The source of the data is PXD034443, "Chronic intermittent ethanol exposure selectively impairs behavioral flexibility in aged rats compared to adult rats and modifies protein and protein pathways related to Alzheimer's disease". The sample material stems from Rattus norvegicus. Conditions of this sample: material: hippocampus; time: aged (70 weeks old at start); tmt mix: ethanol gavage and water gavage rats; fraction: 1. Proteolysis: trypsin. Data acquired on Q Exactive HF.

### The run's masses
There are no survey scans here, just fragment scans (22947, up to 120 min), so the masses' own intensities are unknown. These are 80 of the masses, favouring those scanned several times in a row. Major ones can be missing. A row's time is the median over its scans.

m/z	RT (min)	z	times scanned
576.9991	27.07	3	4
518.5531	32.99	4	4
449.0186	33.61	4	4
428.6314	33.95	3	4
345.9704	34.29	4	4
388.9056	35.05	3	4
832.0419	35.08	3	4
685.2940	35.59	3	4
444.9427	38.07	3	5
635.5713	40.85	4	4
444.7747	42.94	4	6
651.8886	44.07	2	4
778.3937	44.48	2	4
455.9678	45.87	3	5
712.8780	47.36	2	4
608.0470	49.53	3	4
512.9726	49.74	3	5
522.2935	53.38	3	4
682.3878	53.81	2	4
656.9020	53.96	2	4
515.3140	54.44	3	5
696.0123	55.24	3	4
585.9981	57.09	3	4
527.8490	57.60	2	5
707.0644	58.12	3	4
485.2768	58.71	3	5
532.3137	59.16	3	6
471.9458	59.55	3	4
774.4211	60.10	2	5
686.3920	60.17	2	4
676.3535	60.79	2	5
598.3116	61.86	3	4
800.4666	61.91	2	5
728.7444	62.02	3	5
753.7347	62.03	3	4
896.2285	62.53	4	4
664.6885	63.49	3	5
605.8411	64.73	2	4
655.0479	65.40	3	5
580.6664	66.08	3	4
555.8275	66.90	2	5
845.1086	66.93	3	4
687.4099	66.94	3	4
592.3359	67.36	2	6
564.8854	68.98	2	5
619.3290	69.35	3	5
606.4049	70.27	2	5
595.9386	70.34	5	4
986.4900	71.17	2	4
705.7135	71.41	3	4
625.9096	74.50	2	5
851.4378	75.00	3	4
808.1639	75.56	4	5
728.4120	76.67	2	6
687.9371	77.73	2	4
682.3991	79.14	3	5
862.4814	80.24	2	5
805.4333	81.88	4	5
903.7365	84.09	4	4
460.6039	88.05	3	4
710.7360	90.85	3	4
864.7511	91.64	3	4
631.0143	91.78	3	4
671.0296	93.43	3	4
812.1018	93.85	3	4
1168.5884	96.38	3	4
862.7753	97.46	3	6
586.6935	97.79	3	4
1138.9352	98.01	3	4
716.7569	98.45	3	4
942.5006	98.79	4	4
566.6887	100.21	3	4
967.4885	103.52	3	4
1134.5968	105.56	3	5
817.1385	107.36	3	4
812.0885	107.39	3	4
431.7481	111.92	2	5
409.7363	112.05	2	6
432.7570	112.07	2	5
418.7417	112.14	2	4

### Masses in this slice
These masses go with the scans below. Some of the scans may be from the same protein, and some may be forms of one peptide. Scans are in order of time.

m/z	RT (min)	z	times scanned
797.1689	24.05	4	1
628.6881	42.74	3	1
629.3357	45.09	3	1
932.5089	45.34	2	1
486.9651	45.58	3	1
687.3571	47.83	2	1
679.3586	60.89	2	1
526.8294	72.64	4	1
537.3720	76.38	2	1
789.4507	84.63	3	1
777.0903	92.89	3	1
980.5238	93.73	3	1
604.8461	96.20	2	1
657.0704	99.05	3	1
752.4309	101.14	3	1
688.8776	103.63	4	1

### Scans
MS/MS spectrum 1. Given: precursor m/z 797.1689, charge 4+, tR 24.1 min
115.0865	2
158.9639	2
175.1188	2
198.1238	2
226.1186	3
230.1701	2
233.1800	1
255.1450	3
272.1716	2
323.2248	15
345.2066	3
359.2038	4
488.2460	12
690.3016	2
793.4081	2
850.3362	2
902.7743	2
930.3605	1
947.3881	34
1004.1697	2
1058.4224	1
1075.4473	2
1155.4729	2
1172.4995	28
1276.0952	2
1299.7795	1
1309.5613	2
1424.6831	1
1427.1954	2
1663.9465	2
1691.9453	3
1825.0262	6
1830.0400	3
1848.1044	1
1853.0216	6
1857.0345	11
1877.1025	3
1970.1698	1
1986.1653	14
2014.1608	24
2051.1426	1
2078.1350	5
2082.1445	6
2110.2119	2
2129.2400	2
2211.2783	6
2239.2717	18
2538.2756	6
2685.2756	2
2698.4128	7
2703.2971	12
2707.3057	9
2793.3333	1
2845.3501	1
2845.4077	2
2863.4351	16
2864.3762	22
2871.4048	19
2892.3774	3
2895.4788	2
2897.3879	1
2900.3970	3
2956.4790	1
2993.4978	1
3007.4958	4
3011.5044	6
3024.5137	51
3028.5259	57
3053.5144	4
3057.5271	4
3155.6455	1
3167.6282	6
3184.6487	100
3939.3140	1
First choice: not identified

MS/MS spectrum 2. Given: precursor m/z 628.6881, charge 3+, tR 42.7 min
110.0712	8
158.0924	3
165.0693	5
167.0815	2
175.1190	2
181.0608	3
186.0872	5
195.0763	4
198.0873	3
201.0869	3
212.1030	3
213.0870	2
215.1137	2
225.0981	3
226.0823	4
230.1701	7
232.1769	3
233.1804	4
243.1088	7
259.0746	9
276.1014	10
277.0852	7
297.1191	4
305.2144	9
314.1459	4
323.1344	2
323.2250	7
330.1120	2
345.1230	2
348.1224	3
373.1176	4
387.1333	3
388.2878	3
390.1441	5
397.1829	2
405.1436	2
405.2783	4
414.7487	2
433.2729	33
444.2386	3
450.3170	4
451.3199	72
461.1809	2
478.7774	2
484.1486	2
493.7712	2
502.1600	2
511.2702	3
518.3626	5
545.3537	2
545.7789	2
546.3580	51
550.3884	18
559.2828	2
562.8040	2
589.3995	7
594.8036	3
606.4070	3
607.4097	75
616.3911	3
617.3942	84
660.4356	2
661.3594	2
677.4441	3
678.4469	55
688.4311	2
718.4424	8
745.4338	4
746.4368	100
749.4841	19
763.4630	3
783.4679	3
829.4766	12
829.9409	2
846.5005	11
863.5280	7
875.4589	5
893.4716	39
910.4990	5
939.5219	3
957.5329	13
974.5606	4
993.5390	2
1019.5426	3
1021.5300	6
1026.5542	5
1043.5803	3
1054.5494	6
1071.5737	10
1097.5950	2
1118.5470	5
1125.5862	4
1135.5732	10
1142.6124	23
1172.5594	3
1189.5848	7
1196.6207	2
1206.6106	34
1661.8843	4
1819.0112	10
First choice: (tmtpro)-QLAEM(ox)QNAAGVK(tmtpro)
Probability correct: 99%
From: Neurexin-3 (Nrxn3, Q07310)
Assignments:
158.0924: internal-NA-CO
186.0872: internal-NA
201.0869: internal-AE
215.1137: internal-QN-CO
243.1088: internal-QN
259.0746: internal-EM(ox)-H2O
276.1014: internal-M(ox)Q
277.0852: internal-EM(ox)
305.2144: tag ion
314.1459: internal-QNA
330.1120: internal-AEM(ox)-H2O
348.1224: internal-AEM(ox)
387.1333: internal-EM(ox)Q-H2O
390.1441: internal-M(ox)QN
405.1436: internal-EM(ox)Q
405.2783: a1
433.2729: b1
451.3199: y1
461.1809: internal-M(ox)QNA
518.3626: a2
546.3580: b2
550.3884: y2
589.3995: a3
607.4097: y3
617.3942: b3
660.4356: y4-H2O
678.4469: y4
718.4424: a4
746.4368: b4
749.4841: y5
829.4766: b5-CH4SO
846.5005: y6-NH3
863.5280: y6
875.4589: b5-H2O
893.4716: b5
957.5329: b6-CH4SO
974.5606: y7-NH3
993.5390: a6
1021.5300: b6
1071.5737: b7-CH4SO
1118.5470: b7-NH3
1135.5732: b7
1142.6124: b8-CH4SO
1189.5848: b8-NH3
1206.6106: b8

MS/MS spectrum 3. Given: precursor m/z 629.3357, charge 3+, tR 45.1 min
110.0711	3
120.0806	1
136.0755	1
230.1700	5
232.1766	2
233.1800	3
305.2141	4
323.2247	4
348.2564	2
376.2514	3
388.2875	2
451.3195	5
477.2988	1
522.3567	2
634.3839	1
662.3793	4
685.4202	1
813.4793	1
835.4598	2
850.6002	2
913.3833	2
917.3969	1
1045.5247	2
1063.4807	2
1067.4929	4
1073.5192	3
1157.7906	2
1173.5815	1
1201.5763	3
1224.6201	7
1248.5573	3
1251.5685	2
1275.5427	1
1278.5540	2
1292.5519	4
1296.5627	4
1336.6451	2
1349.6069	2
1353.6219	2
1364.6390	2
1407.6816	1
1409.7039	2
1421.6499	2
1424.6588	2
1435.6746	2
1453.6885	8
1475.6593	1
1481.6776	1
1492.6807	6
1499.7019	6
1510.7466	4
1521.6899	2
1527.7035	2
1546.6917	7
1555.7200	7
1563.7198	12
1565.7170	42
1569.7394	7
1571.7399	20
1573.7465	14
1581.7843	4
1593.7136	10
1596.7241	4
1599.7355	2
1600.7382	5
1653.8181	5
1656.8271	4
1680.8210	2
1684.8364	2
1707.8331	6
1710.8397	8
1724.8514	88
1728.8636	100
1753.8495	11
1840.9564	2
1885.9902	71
First choice: (tmtpro)-ATGQPYEQYAK(tmtpro) and a sodium ion in place of a proton (+21.982 Da), position not fixed by the fragments
Probability correct: 40%
From: Auxilin (Dnajc6, A0A8I6AMT9), if the peptide is right
Assignments:
136.0755: Imm-Y
305.2141: tag ion
348.2564: a1
376.2514: b1
451.3195: y1
477.2988: b2
522.3567: y2
634.3839: a4
662.3793: b4
685.4202: y3
813.4793: y4
1045.5247: a7
1073.5192: b7
1173.5815: a8
1201.5763: b8
1224.6201: y7
1336.6451: a9
1364.6390: b9
1407.6816: a10
1409.7039: y9
1435.6746: b10
1510.7466: y10
1885.9902: precursor

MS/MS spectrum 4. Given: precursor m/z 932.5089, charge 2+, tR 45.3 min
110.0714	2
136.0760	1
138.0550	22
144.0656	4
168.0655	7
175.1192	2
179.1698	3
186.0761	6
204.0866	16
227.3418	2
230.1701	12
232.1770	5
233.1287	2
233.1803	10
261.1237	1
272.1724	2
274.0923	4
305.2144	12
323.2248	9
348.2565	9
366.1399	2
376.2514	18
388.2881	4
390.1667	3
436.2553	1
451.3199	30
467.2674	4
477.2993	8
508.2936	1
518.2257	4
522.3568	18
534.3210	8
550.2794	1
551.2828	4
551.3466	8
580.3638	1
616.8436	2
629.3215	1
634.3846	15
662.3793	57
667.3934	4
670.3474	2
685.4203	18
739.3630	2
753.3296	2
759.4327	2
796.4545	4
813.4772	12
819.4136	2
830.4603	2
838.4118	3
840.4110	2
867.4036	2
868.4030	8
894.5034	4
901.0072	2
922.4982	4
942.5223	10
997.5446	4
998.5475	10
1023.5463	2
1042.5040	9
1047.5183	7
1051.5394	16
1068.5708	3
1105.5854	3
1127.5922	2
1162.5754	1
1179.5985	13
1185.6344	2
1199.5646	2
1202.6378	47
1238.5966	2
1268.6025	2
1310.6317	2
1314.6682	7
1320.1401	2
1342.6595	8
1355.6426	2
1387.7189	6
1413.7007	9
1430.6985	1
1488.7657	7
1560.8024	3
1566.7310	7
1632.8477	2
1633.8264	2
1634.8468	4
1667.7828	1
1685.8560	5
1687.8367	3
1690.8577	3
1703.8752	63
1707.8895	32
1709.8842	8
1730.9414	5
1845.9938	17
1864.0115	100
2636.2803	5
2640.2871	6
First choice: (tmtpro)-ATGQPYEQYAK(tmtpro)
Probability correct: 99%
From: Auxilin (Dnajc6, A0A8I6AMT9)
Assignments:
136.0760: Imm-Y
305.2144: tag ion
348.2565: a1
376.2514: b1
390.1667: internal-PYE
451.3199: y1
477.2993: b2
518.2257: internal-QPYE
522.3568: y2
534.3210: b3
634.3846: a4
662.3793: b4
685.4203: y3
759.4327: b5
796.4545: y4-NH3
813.4772: y4
894.5034: a6
922.4982: b6
942.5223: y5
1023.5463: a7
1051.5394: b7
1105.5854: y6
1162.5754: b8-NH3
1179.5985: b8
1202.6378: y7
1314.6682: a9
1342.6595: b9
1387.7189: y9
1413.7007: b10
1488.7657: y10
1864.0115: precursor

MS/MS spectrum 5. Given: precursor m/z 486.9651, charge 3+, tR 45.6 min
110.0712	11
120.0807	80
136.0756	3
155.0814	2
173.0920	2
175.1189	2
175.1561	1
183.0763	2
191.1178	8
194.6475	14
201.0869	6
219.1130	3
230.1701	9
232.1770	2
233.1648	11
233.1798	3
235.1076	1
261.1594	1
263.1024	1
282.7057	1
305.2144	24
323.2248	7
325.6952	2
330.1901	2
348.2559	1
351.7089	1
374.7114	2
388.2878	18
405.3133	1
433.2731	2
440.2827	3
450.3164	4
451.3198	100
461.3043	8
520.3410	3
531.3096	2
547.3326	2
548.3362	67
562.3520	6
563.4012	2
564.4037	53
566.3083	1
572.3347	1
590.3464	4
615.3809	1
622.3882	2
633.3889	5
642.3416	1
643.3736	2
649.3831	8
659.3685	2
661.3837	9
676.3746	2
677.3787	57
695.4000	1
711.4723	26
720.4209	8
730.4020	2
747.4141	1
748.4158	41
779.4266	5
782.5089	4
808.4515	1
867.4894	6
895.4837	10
First choice: DK(tmtpro)EAFIK(tmtpro)
Probability correct: 95%
From: Malic enzyme (Me3, A0A0G2K4C6)
Assignments:
120.0807: Imm-F
173.0920: internal-EA-CO
183.0763: internal-EA-H2O
191.1178: internal-AF-CO
201.0869: internal-EA
219.1130: internal-AF
233.1648: internal-FI-CO
261.1594: internal-FI
282.7057: y2++
305.2144: tag ion
330.1901: b3-H2O++
374.7114: b4++
451.3198: y1
520.3410: a2
531.3096: b2-NH3
548.3362: b2
562.3520: internal-K(tmtpro)E
564.4037: y2
615.3809: internal-K(tmtpro)EA-H2O
633.3889: internal-K(tmtpro)EA
649.3831: a3
659.3685: b3-H2O
677.3787: b3
711.4723: y3
720.4209: a4
730.4020: b4-H2O
748.4158: b4
782.5089: y4
867.4894: a5
895.4837: b5

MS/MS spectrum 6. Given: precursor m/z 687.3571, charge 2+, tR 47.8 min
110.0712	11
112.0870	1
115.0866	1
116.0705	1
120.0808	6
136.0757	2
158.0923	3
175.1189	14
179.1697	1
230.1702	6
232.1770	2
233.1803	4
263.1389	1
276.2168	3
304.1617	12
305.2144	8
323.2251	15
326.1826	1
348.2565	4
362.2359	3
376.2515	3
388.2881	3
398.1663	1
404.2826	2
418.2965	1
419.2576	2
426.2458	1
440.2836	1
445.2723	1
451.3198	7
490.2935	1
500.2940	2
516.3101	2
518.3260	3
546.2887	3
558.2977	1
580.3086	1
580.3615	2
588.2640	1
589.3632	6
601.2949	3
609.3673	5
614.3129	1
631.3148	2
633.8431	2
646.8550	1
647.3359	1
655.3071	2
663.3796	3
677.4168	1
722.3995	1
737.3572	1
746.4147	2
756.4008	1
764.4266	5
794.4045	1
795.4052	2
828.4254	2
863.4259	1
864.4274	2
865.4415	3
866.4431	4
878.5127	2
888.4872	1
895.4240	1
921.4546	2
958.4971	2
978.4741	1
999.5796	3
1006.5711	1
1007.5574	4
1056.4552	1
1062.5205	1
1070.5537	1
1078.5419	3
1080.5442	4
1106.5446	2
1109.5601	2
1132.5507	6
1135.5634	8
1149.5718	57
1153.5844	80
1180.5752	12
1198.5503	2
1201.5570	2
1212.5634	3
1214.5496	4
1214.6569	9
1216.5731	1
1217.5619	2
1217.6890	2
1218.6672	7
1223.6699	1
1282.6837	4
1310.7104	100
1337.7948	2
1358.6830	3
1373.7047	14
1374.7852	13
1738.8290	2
First choice: (tmtpro)-GM(ox)AFTLEER
Probability correct: 90%
From: Malic enzyme (Me3, A0A0G2K4C6)
Assignments:
112.0870: Imm-R-NH3
120.0808: Imm-F
158.0923: y1-NH3
175.1189: y1
304.1617: y2
305.2144: tag ion
362.2359: b1
445.2723: b2-CH4SO
516.3101: b3-CH4SO
546.2887: y4
580.3086: b3
647.3359: y5
663.3796: b4-CH4SO
764.4266: b5-CH4SO
794.4045: y6
828.4254: b5
865.4415: y7
866.4431: y7 M+1
1070.5537: b7
1373.7047: precursor

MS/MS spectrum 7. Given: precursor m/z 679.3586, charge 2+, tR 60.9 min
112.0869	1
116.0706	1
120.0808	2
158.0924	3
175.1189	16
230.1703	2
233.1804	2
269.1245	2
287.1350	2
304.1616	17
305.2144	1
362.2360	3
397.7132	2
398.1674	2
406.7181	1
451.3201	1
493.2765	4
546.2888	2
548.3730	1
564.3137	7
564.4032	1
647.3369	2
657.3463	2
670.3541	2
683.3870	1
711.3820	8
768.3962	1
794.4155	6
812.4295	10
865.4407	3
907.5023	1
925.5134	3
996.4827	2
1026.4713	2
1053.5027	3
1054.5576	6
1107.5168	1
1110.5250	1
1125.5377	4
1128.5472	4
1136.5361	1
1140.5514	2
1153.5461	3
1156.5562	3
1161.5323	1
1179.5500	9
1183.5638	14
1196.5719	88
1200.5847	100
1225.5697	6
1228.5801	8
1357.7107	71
Relative to scan 6, the neutral mass is about 16.00 Da lighter. The peaks in common include that scan's b1, y1, y2, y4, y5 and y7. Shifted by that mass: that scan's b3 to 564.3137, b5 to 812.4295, b7 to 1054.5576.
First choice: (tmtpro)-GMAFTLEER
Probability correct: 99%
From: Malic enzyme (Me3, A0A0G2K4C6)
Assignments:
112.0869: Imm-R-NH3
120.0808: Imm-F
158.0924: y1-NH3
175.1189: y1
287.1350: y2-NH3
304.1616: y2
305.2144: tag ion
362.2360: b1
493.2765: b2
546.2888: y4
564.3137: b3
647.3369: y5
670.3541: precursor-H2O++
683.3870: a4
711.3820: b4
812.4295: b5
865.4407: y7
907.5023: b6-H2O
925.5134: b6
996.4827: y8
1054.5576: b7
1357.7107: precursor

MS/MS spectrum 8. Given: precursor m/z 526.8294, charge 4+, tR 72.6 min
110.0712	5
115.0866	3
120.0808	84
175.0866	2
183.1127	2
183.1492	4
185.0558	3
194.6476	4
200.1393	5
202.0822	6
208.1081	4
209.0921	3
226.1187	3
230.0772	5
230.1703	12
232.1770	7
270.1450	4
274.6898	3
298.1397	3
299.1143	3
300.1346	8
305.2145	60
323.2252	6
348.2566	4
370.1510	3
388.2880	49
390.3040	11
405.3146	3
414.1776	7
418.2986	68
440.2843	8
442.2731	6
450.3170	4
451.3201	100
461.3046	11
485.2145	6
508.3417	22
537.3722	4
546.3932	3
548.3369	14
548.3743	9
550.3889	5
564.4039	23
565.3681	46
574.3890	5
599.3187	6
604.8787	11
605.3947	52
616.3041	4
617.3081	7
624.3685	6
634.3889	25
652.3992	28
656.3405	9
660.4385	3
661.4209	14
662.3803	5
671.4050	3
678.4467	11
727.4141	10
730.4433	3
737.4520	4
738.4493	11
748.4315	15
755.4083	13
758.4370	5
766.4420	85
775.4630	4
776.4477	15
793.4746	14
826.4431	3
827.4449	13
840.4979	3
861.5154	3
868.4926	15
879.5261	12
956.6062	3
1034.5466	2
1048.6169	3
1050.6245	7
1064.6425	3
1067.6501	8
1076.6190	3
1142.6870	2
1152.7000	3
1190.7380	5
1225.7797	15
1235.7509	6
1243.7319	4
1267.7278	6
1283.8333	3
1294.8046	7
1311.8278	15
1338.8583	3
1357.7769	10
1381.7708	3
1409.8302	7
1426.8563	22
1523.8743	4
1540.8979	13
First choice: (tmtpro)-LFSNLK(tmtpro)DNLK(tmtpro)
Probability correct: 99%
From: Auxilin (Dnajc6, A0A8I6AMT9)
Assignments:
120.0808: Imm-F
202.0822: internal-SN
230.0772: internal-DN
305.2145: tag ion
390.3040: a1
418.2986: b1
451.3201: y1
537.3722: a2
546.3932: y2-H2O
548.3369: internal-K(tmtpro)D
564.4039: y2
565.3681: b2
604.8787: y5-NH3++
634.3889: b3-H2O
652.3992: b3
660.4385: y3-H2O
661.4209: y3-NH3
662.3803: internal-K(tmtpro)DN
678.4467: y3
738.4493: a4
748.4315: b4-H2O
766.4420: b4
775.4630: y4-H2O
776.4477: y4-NH3
793.4746: y4
861.5154: b5-H2O
879.5261: b5
1225.7797: y5
1283.8333: a6
1294.8046: b6-NH3
1311.8278: b6
1338.8583: y6
1409.8302: b7-NH3
1426.8563: b7
1523.8743: b8-NH3
1540.8979: b8

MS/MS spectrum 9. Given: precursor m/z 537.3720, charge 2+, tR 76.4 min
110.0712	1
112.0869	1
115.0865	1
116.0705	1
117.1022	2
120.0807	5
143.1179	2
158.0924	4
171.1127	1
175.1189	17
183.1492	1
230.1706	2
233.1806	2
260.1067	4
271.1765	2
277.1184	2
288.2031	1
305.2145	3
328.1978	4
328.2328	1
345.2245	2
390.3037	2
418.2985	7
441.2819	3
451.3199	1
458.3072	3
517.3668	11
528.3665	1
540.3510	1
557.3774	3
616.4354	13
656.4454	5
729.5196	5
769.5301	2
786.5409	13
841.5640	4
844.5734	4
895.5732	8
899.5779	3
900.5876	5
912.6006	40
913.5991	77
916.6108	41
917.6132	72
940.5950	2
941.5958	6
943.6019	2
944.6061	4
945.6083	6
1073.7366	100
First choice: (tmtpro)-LVVLGIR
Probability correct: 90%
Assignments:
112.0869: Imm-R-NH3
158.0924: y1-NH3
175.1189: y1
271.1765: y2-NH3
288.2031: y2
305.2145: tag ion
328.1978: y3-NH3
345.2245: y3
390.3037: a1
418.2985: b1
441.2819: y4-NH3
458.3072: y4
517.3668: b2
528.3665: precursor-H2O++
540.3510: y5-NH3
557.3774: y5
616.4354: b3
656.4454: y6
729.5196: b4
786.5409: b5
1073.7366: precursor

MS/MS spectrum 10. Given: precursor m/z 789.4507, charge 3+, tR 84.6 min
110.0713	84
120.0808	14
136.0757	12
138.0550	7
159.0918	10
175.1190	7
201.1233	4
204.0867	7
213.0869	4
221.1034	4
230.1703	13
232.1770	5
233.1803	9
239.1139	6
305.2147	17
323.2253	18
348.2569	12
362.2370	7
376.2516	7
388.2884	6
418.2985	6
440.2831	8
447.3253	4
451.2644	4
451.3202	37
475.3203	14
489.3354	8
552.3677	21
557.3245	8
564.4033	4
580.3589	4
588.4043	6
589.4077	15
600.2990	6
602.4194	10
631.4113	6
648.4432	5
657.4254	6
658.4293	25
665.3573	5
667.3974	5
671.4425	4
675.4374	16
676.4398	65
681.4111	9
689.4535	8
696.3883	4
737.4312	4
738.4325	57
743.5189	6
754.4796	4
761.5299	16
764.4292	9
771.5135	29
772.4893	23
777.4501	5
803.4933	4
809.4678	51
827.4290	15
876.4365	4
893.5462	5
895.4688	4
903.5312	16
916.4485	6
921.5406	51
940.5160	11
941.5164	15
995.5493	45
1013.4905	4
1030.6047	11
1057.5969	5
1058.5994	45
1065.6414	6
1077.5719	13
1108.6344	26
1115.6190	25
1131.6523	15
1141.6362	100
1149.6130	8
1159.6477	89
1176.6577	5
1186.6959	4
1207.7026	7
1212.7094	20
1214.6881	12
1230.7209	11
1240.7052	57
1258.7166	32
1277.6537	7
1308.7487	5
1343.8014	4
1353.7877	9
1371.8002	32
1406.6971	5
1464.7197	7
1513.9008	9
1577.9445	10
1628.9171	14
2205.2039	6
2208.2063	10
First choice: (tmtpro)-ALLSTMHTVLWAGETK(tmtpro)
Probability correct: 99%
From: Auxilin (Dnajc6, A0A8I6AMT9)
Assignments:
110.0713: Imm-H
159.0918: Imm-W
201.1233: internal-LS
221.1034: internal-HT-H2O
239.1139: internal-HT
305.2147: tag ion
348.2569: a1
376.2516: b1
451.2644: internal-HTVL
451.3202: y1
489.3354: b2
552.3677: y2
602.4194: b3
671.4425: b4-H2O
681.4111: y3
689.4535: b4
738.4325: y4
772.4893: b5-H2O
809.4678: y5
893.5462: a6
903.5312: b6-H2O
921.5406: b6
995.5493: y6
1030.6047: a7
1058.5994: b7
1108.6344: y7
1131.6523: a8
1141.6362: b8-H2O
1159.6477: b8
1207.7026: y8
1230.7209: a9
1240.7052: b9-H2O
1258.7166: b9
1308.7487: y9
1343.8014: a10
1353.7877: b10-H2O
1371.8002: b10
1628.9171: b12

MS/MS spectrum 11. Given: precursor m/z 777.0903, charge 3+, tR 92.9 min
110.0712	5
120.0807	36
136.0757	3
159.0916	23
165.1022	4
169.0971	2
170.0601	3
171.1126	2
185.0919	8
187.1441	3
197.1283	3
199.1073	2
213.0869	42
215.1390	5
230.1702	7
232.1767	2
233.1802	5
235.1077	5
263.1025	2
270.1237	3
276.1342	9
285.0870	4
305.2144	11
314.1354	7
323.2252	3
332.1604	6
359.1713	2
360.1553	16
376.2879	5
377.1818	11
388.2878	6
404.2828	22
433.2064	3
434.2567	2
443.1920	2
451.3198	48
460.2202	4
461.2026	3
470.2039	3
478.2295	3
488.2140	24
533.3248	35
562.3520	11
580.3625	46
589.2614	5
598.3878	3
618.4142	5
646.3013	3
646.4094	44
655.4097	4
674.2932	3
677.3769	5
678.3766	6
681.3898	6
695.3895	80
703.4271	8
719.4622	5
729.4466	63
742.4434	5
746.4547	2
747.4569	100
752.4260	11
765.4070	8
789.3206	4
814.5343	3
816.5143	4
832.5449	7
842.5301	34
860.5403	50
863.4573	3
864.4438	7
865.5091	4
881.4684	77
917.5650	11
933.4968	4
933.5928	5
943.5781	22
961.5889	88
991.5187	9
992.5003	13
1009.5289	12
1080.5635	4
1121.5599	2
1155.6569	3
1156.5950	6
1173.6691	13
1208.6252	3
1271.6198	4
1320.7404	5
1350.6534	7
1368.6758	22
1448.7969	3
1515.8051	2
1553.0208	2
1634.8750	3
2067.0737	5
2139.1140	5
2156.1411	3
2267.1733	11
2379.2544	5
First choice: (tmtpro)-VELTITPDFQWDEK(tmtpro)
Probability correct: 99%
From: U5 small nuclear ribonucleoprotein 200 kDa helicase (Snrnp200, F1LNJ2)
Assignments:
120.0807: Imm-F
159.0916: Imm-W
171.1126: internal-TP-CO
185.0919: internal-PD-CO
187.1441: internal-LT-CO
197.1283: internal-LT-H2O
199.1073: internal-TP
213.0869: internal-PD
215.1390: internal-LT
235.1077: internal-DF-CO
263.1025: internal-DF
276.1342: internal-FQ
305.2144: tag ion
314.1354: internal-TPD
360.1553: internal-PDF
376.2879: a1
404.2828: b1
451.3198: y1
461.2026: internal-TPDF
488.2140: internal-PDFQ
533.3248: b2
562.3520: y2-H2O
580.3625: y2
618.4142: a3
646.4094: b3
674.2932: internal-PDFQW
677.3769: y3-H2O
695.3895: y3
719.4622: a4
729.4466: b4-H2O
747.4569: b4
789.3206: internal-PDFQWD
832.5449: a5
842.5301: b5-H2O
860.5403: b5
863.4573: y4-H2O
864.4438: y4-NH3
881.4684: y4
933.5928: a6
943.5781: b6-H2O
961.5889: b6
991.5187: y5-H2O
992.5003: y5-NH3
1009.5289: y5
1155.6569: b8-H2O
1156.5950: y6
1173.6691: b8
1271.6198: y7
1320.7404: b9
1350.6534: y8-H2O
1368.6758: y8
1448.7969: b10
1634.8750: b11

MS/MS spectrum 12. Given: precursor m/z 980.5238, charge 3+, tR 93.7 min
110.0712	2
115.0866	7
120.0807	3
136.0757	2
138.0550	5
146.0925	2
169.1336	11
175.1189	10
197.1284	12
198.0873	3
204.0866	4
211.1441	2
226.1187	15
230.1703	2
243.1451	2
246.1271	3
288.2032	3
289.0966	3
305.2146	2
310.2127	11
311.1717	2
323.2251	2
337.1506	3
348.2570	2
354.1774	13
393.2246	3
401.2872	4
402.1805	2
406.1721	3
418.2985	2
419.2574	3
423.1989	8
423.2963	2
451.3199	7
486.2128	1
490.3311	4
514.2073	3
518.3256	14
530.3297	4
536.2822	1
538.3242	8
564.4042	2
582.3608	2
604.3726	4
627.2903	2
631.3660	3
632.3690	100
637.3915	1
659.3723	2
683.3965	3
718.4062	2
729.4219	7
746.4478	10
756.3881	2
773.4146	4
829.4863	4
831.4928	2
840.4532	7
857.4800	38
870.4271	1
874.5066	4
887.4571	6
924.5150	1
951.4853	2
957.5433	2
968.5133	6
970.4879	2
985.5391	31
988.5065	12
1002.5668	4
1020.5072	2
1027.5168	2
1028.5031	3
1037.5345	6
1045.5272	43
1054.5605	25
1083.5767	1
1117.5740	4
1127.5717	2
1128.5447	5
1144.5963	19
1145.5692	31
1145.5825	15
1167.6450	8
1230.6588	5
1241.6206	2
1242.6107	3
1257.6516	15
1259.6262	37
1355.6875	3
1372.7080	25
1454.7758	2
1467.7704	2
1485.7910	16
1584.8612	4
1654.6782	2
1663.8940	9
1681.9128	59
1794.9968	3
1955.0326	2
First choice: (tmtpro)-GGVNPQQC(cam)LPVLLDVGTNNEELLR
Probability correct: 99%
From: Malic enzyme (Me3, A0A0G2K4C6)
Assignments:
169.1336: internal-PV-CO
175.1189: y1
197.1284: internal-PV
211.1441: internal-LP
226.1187: internal-PQ
288.2032: y2
289.0966: internal-QC(cam)
305.2146: tag ion
310.2127: internal-LPV
311.1717: internal-VNP
354.1774: internal-PQQ
401.2872: y3
402.1805: internal-QC(cam)L
419.2574: b2
423.2963: internal-LPVL
490.3311: a3
514.2073: internal-PQQC(cam)
518.3256: b3
530.3297: y4
538.3242: internal-PVLLD
604.3726: a4
627.2903: internal-PQQC(cam)L
632.3690: b4
637.3915: internal-PVLLDV
659.3723: y5
729.4219: b5
756.3881: y6-NH3
773.4146: y6
829.4863: a6
840.4532: b6-NH3
857.4800: b6
870.4271: y7-NH3
887.4571: y7
957.5433: a7
968.5133: b7-NH3
970.4879: y8-H2O
985.5391: b7
988.5065: y8
1027.5168: y9-H2O
1028.5031: y9-NH3
1045.5272: y9
1117.5740: a8
1128.5447: b8-NH3
1144.5963: y10
1145.5692: b8
1241.6206: b9-NH3
1259.6262: y11
1372.7080: y12
1454.7758: b11
1467.7704: y13-H2O
1485.7910: y13
1584.8612: y14
1681.9128: y15
1794.9968: y16
1955.0326: y17

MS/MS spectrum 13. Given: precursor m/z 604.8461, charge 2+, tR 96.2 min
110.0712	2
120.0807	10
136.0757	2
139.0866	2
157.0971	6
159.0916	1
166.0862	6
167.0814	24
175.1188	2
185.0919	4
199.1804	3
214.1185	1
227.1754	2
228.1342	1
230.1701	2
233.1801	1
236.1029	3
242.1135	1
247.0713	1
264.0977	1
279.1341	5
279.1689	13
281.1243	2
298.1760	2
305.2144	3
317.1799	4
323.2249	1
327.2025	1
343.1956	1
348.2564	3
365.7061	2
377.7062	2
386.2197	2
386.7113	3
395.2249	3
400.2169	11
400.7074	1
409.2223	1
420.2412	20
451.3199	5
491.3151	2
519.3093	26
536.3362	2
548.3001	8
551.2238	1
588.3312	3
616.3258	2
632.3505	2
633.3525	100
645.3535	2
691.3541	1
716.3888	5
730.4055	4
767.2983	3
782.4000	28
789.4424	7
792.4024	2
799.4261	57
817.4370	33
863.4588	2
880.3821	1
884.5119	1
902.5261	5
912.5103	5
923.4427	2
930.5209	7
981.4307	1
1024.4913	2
First choice: (tmtpro)-DVNPSILF
Probability correct: 99%
From: Auxilin (Dnajc6, A0A8I6AMT9)
Assignments:
120.0807: Imm-F
157.0971: internal-PS-CO
166.0862: y1
167.0814: internal-PS-H2O
185.0919: internal-PS
199.1804: internal-IL-CO
214.1185: internal-VN
227.1754: internal-IL
279.1689: y2
298.1760: internal-PSI
305.2144: tag ion
420.2412: b1
491.3151: a2
519.3093: b2
616.3258: b3-NH3
633.3525: b3
730.4055: b4
789.4424: y7
799.4261: b5-H2O
817.4370: b5
902.5261: a6
912.5103: b6-H2O
930.5209: b6

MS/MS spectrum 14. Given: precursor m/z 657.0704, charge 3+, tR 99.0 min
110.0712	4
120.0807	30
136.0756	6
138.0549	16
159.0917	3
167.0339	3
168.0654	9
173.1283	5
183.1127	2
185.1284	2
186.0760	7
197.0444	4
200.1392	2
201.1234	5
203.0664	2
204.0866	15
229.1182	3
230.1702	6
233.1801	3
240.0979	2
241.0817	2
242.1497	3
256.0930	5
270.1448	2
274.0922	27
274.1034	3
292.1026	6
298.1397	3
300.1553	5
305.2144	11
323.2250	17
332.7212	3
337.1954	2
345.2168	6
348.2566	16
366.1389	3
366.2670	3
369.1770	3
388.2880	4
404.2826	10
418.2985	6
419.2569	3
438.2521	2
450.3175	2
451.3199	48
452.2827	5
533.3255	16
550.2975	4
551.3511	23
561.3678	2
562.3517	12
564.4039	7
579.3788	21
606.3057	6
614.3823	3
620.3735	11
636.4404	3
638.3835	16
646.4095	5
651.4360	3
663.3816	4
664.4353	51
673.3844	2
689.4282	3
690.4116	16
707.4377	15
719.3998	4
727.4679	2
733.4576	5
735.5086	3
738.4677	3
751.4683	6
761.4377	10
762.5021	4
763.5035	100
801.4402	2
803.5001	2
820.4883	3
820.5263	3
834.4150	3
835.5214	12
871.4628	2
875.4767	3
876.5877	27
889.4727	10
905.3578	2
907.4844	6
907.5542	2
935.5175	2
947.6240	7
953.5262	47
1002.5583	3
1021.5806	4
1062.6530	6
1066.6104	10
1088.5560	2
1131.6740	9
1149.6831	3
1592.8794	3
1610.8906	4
First choice: (tmtpro)-VFLVIADSLQQK(tmtpro)
Probability correct: 99%
From: FRY like transcription coactivator (Fryl, D3ZQY4)
Assignments:
120.0807: Imm-F
173.1283: internal-SL-CO
183.1127: internal-SL-H2O
185.1284: internal-IA
201.1234: internal-SL
203.0664: internal-DS
242.1497: internal-LQ
256.0930: internal-ADS-H2O
274.1034: internal-ADS
300.1553: internal-IAD
305.2144: tag ion
404.2826: b1
451.3199: y1
551.3511: b2
561.3678: y2-H2O
562.3517: y2-NH3
579.3788: y2
636.4404: a3
664.4353: b3
689.4282: y3-H2O
690.4116: y3-NH3
707.4377: y3
735.5086: a4
763.5035: b4
803.5001: y4-NH3
820.5263: y4
876.5877: b5
907.5542: y5
947.6240: b6
1062.6530: b7
1131.6740: b8-H2O
1149.6831: b8

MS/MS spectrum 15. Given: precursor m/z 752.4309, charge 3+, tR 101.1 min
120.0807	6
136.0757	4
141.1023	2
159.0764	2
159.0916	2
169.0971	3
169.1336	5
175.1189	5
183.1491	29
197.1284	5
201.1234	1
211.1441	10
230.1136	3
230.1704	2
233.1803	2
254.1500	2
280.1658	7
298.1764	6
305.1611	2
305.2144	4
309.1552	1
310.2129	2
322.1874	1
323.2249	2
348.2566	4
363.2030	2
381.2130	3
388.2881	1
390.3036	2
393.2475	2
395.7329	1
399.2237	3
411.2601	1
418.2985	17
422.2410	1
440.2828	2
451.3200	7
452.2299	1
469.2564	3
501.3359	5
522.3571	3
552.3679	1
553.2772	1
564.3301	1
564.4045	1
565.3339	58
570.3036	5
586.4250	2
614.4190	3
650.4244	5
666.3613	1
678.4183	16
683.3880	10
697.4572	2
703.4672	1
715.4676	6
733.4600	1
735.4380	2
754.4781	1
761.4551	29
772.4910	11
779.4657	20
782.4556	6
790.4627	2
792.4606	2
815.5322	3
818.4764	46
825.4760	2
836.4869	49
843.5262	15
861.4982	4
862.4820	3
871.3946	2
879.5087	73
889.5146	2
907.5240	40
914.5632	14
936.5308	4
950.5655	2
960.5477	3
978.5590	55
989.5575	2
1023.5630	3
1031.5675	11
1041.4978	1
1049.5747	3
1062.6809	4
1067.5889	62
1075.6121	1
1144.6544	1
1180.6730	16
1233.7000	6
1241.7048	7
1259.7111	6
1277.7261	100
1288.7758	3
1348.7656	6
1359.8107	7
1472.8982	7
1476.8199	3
First choice: (tmtpro)-LM(ox)ITGAAPISTPVLTFFR
Probability correct: 99%
From: Long-chain-fatty-acid--CoA ligase 5 (Acsl5, O88813)
Assignments:
120.0807: Imm-F
141.1023: internal-AP-CO
159.0764: internal-TG
169.0971: internal-AP
169.1336: internal-PV-CO
175.1189: y1
183.1491: internal-PI-CO
197.1284: internal-PV
201.1234: internal-IS
211.1441: internal-PI
230.1136: internal-TGA
280.1658: internal-PIS-H2O
298.1764: internal-PIS
305.1611: y2-NH3
305.2144: tag ion
310.2129: internal-PVL
322.1874: y2
390.3036: a1
399.2237: internal-PIST
411.2601: internal-TPVL
418.2985: b1
452.2299: y3-NH3
469.2564: y3
501.3359: b2-CH4SO
553.2772: y4-NH3
565.3339: b2
570.3036: y4
614.4190: b3-CH4SO
650.4244: a3
666.3613: y5-NH3
678.4183: b3
683.3880: y5
715.4676: b4-CH4SO
761.4551: b4-H2O
772.4910: b5-CH4SO
779.4657: b4
782.4556: y6
818.4764: b5-H2O
836.4869: b5
843.5262: b6-CH4SO
861.4982: y7-H2O
862.4820: y7-NH3
879.5087: y7
889.5146: b6-H2O
907.5240: b6
914.5632: b7-CH4SO
950.5655: a7
960.5477: b7-H2O
978.5590: b7
1049.5747: y9-H2O
1067.5889: y9
1075.6121: b8
1180.6730: y10
1259.7111: y11-H2O
1277.7261: y11
1348.7656: y12
1476.8199: y14

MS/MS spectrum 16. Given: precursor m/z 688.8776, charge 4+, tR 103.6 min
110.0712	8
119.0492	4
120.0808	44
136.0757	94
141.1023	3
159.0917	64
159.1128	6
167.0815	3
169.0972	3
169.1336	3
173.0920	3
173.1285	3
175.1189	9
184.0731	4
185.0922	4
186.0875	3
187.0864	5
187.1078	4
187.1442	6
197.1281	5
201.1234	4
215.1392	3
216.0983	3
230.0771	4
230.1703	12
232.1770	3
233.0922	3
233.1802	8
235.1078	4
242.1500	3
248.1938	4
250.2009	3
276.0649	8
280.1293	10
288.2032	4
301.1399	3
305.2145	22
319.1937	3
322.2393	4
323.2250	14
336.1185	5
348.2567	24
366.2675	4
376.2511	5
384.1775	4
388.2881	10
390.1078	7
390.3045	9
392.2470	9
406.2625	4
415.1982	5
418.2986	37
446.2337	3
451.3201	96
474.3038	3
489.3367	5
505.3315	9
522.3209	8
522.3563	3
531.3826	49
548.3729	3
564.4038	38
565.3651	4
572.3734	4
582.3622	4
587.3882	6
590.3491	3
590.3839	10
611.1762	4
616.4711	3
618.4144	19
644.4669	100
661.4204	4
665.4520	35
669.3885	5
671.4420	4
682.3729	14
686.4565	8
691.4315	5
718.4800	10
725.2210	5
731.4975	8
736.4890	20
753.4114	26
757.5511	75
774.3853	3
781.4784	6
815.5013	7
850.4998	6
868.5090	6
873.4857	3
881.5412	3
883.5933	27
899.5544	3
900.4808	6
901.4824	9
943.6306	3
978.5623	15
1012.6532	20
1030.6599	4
First choice: (tmtpro)-LILLWSVYGDC(cam)DNYATLK(tmtpro)
Probability correct: 99%
From: U5 small nuclear ribonucleoprotein 40 kDa protein (Snrnp40, D4A944)
Assignments:
136.0757: Imm-Y
159.0917: Imm-W
159.1128: internal-SV-CO
169.0972: internal-SV-H2O
173.0920: internal-AT
187.1078: internal-SV
187.1442: internal-TL-CO
197.1281: internal-TL-H2O
215.1392: internal-TL
230.0771: internal-DN
235.1078: internal-YA
276.0649: internal-DC(cam)
305.2145: tag ion
336.1185: internal-YGD
390.1078: internal-C(cam)DN
390.3045: a1
418.2986: b1
451.3201: y1
531.3826: b2
564.4038: y2
616.4711: a3
644.4669: b3
665.4520: y3
718.4800: y4-H2O
736.4890: y4
757.5511: b4
881.5412: y5-H2O
899.5544: y5
943.6306: b5
1012.6532: b6-H2O
1030.6599: b6

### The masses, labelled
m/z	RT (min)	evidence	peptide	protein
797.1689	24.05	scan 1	no label	-
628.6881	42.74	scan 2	(tmtpro)-QLAEM(ox)QNAAGVK(tmtpro)	Nrxn3
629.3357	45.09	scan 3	(tmtpro)-ATGQPYEQYAK(tmtpro) plus a sodium ion in place of a proton (+21.982 Da), site not determined (only a guess)	Dnajc6, if the peptide is right
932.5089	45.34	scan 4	(tmtpro)-ATGQPYEQYAK(tmtpro)	Dnajc6
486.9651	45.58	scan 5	DK(tmtpro)EAFIK(tmtpro)	Me3
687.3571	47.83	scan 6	(tmtpro)-GM(ox)AFTLEER	Me3
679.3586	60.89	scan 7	(tmtpro)-GMAFTLEER	Me3
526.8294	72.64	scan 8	(tmtpro)-LFSNLK(tmtpro)DNLK(tmtpro)	Dnajc6
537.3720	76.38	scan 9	(tmtpro)-LVVLGIR	-
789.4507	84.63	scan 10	(tmtpro)-ALLSTMHTVLWAGETK(tmtpro)	Dnajc6
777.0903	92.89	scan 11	(tmtpro)-VELTITPDFQWDEK(tmtpro)	Snrnp200
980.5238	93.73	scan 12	(tmtpro)-GGVNPQQC(cam)LPVLLDVGTNNEELLR	Me3
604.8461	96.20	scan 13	(tmtpro)-DVNPSILF	Dnajc6
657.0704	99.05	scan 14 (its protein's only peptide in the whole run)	(tmtpro)-VFLVIADSLQQK(tmtpro)	Fryl (rests on one peptide)
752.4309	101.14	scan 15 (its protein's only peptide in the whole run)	(tmtpro)-LM(ox)ITGAAPISTPVLTFFR	Acsl5 (rests on one peptide)
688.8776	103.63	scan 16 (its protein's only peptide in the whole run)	(tmtpro)-LILLWSVYGDC(cam)DNYATLK(tmtpro)	Snrnp40 (rests on one peptide)

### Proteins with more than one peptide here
- Scans 4, 8, 10 and 13: 4 peptides of Auxilin (Dnajc6, A0A8I6AMT9). These scans cover residues 88-97, 440-447, 890-905 and 936-946 of its 968 residues. Scan 3 may belong here too.
- Scans 5, 6, 7 and 12: 3 peptides of Malic enzyme (Me3, A0A0G2K4C6). These scans cover residues 62-70, 270-293 and 624-630 of its 658 residues.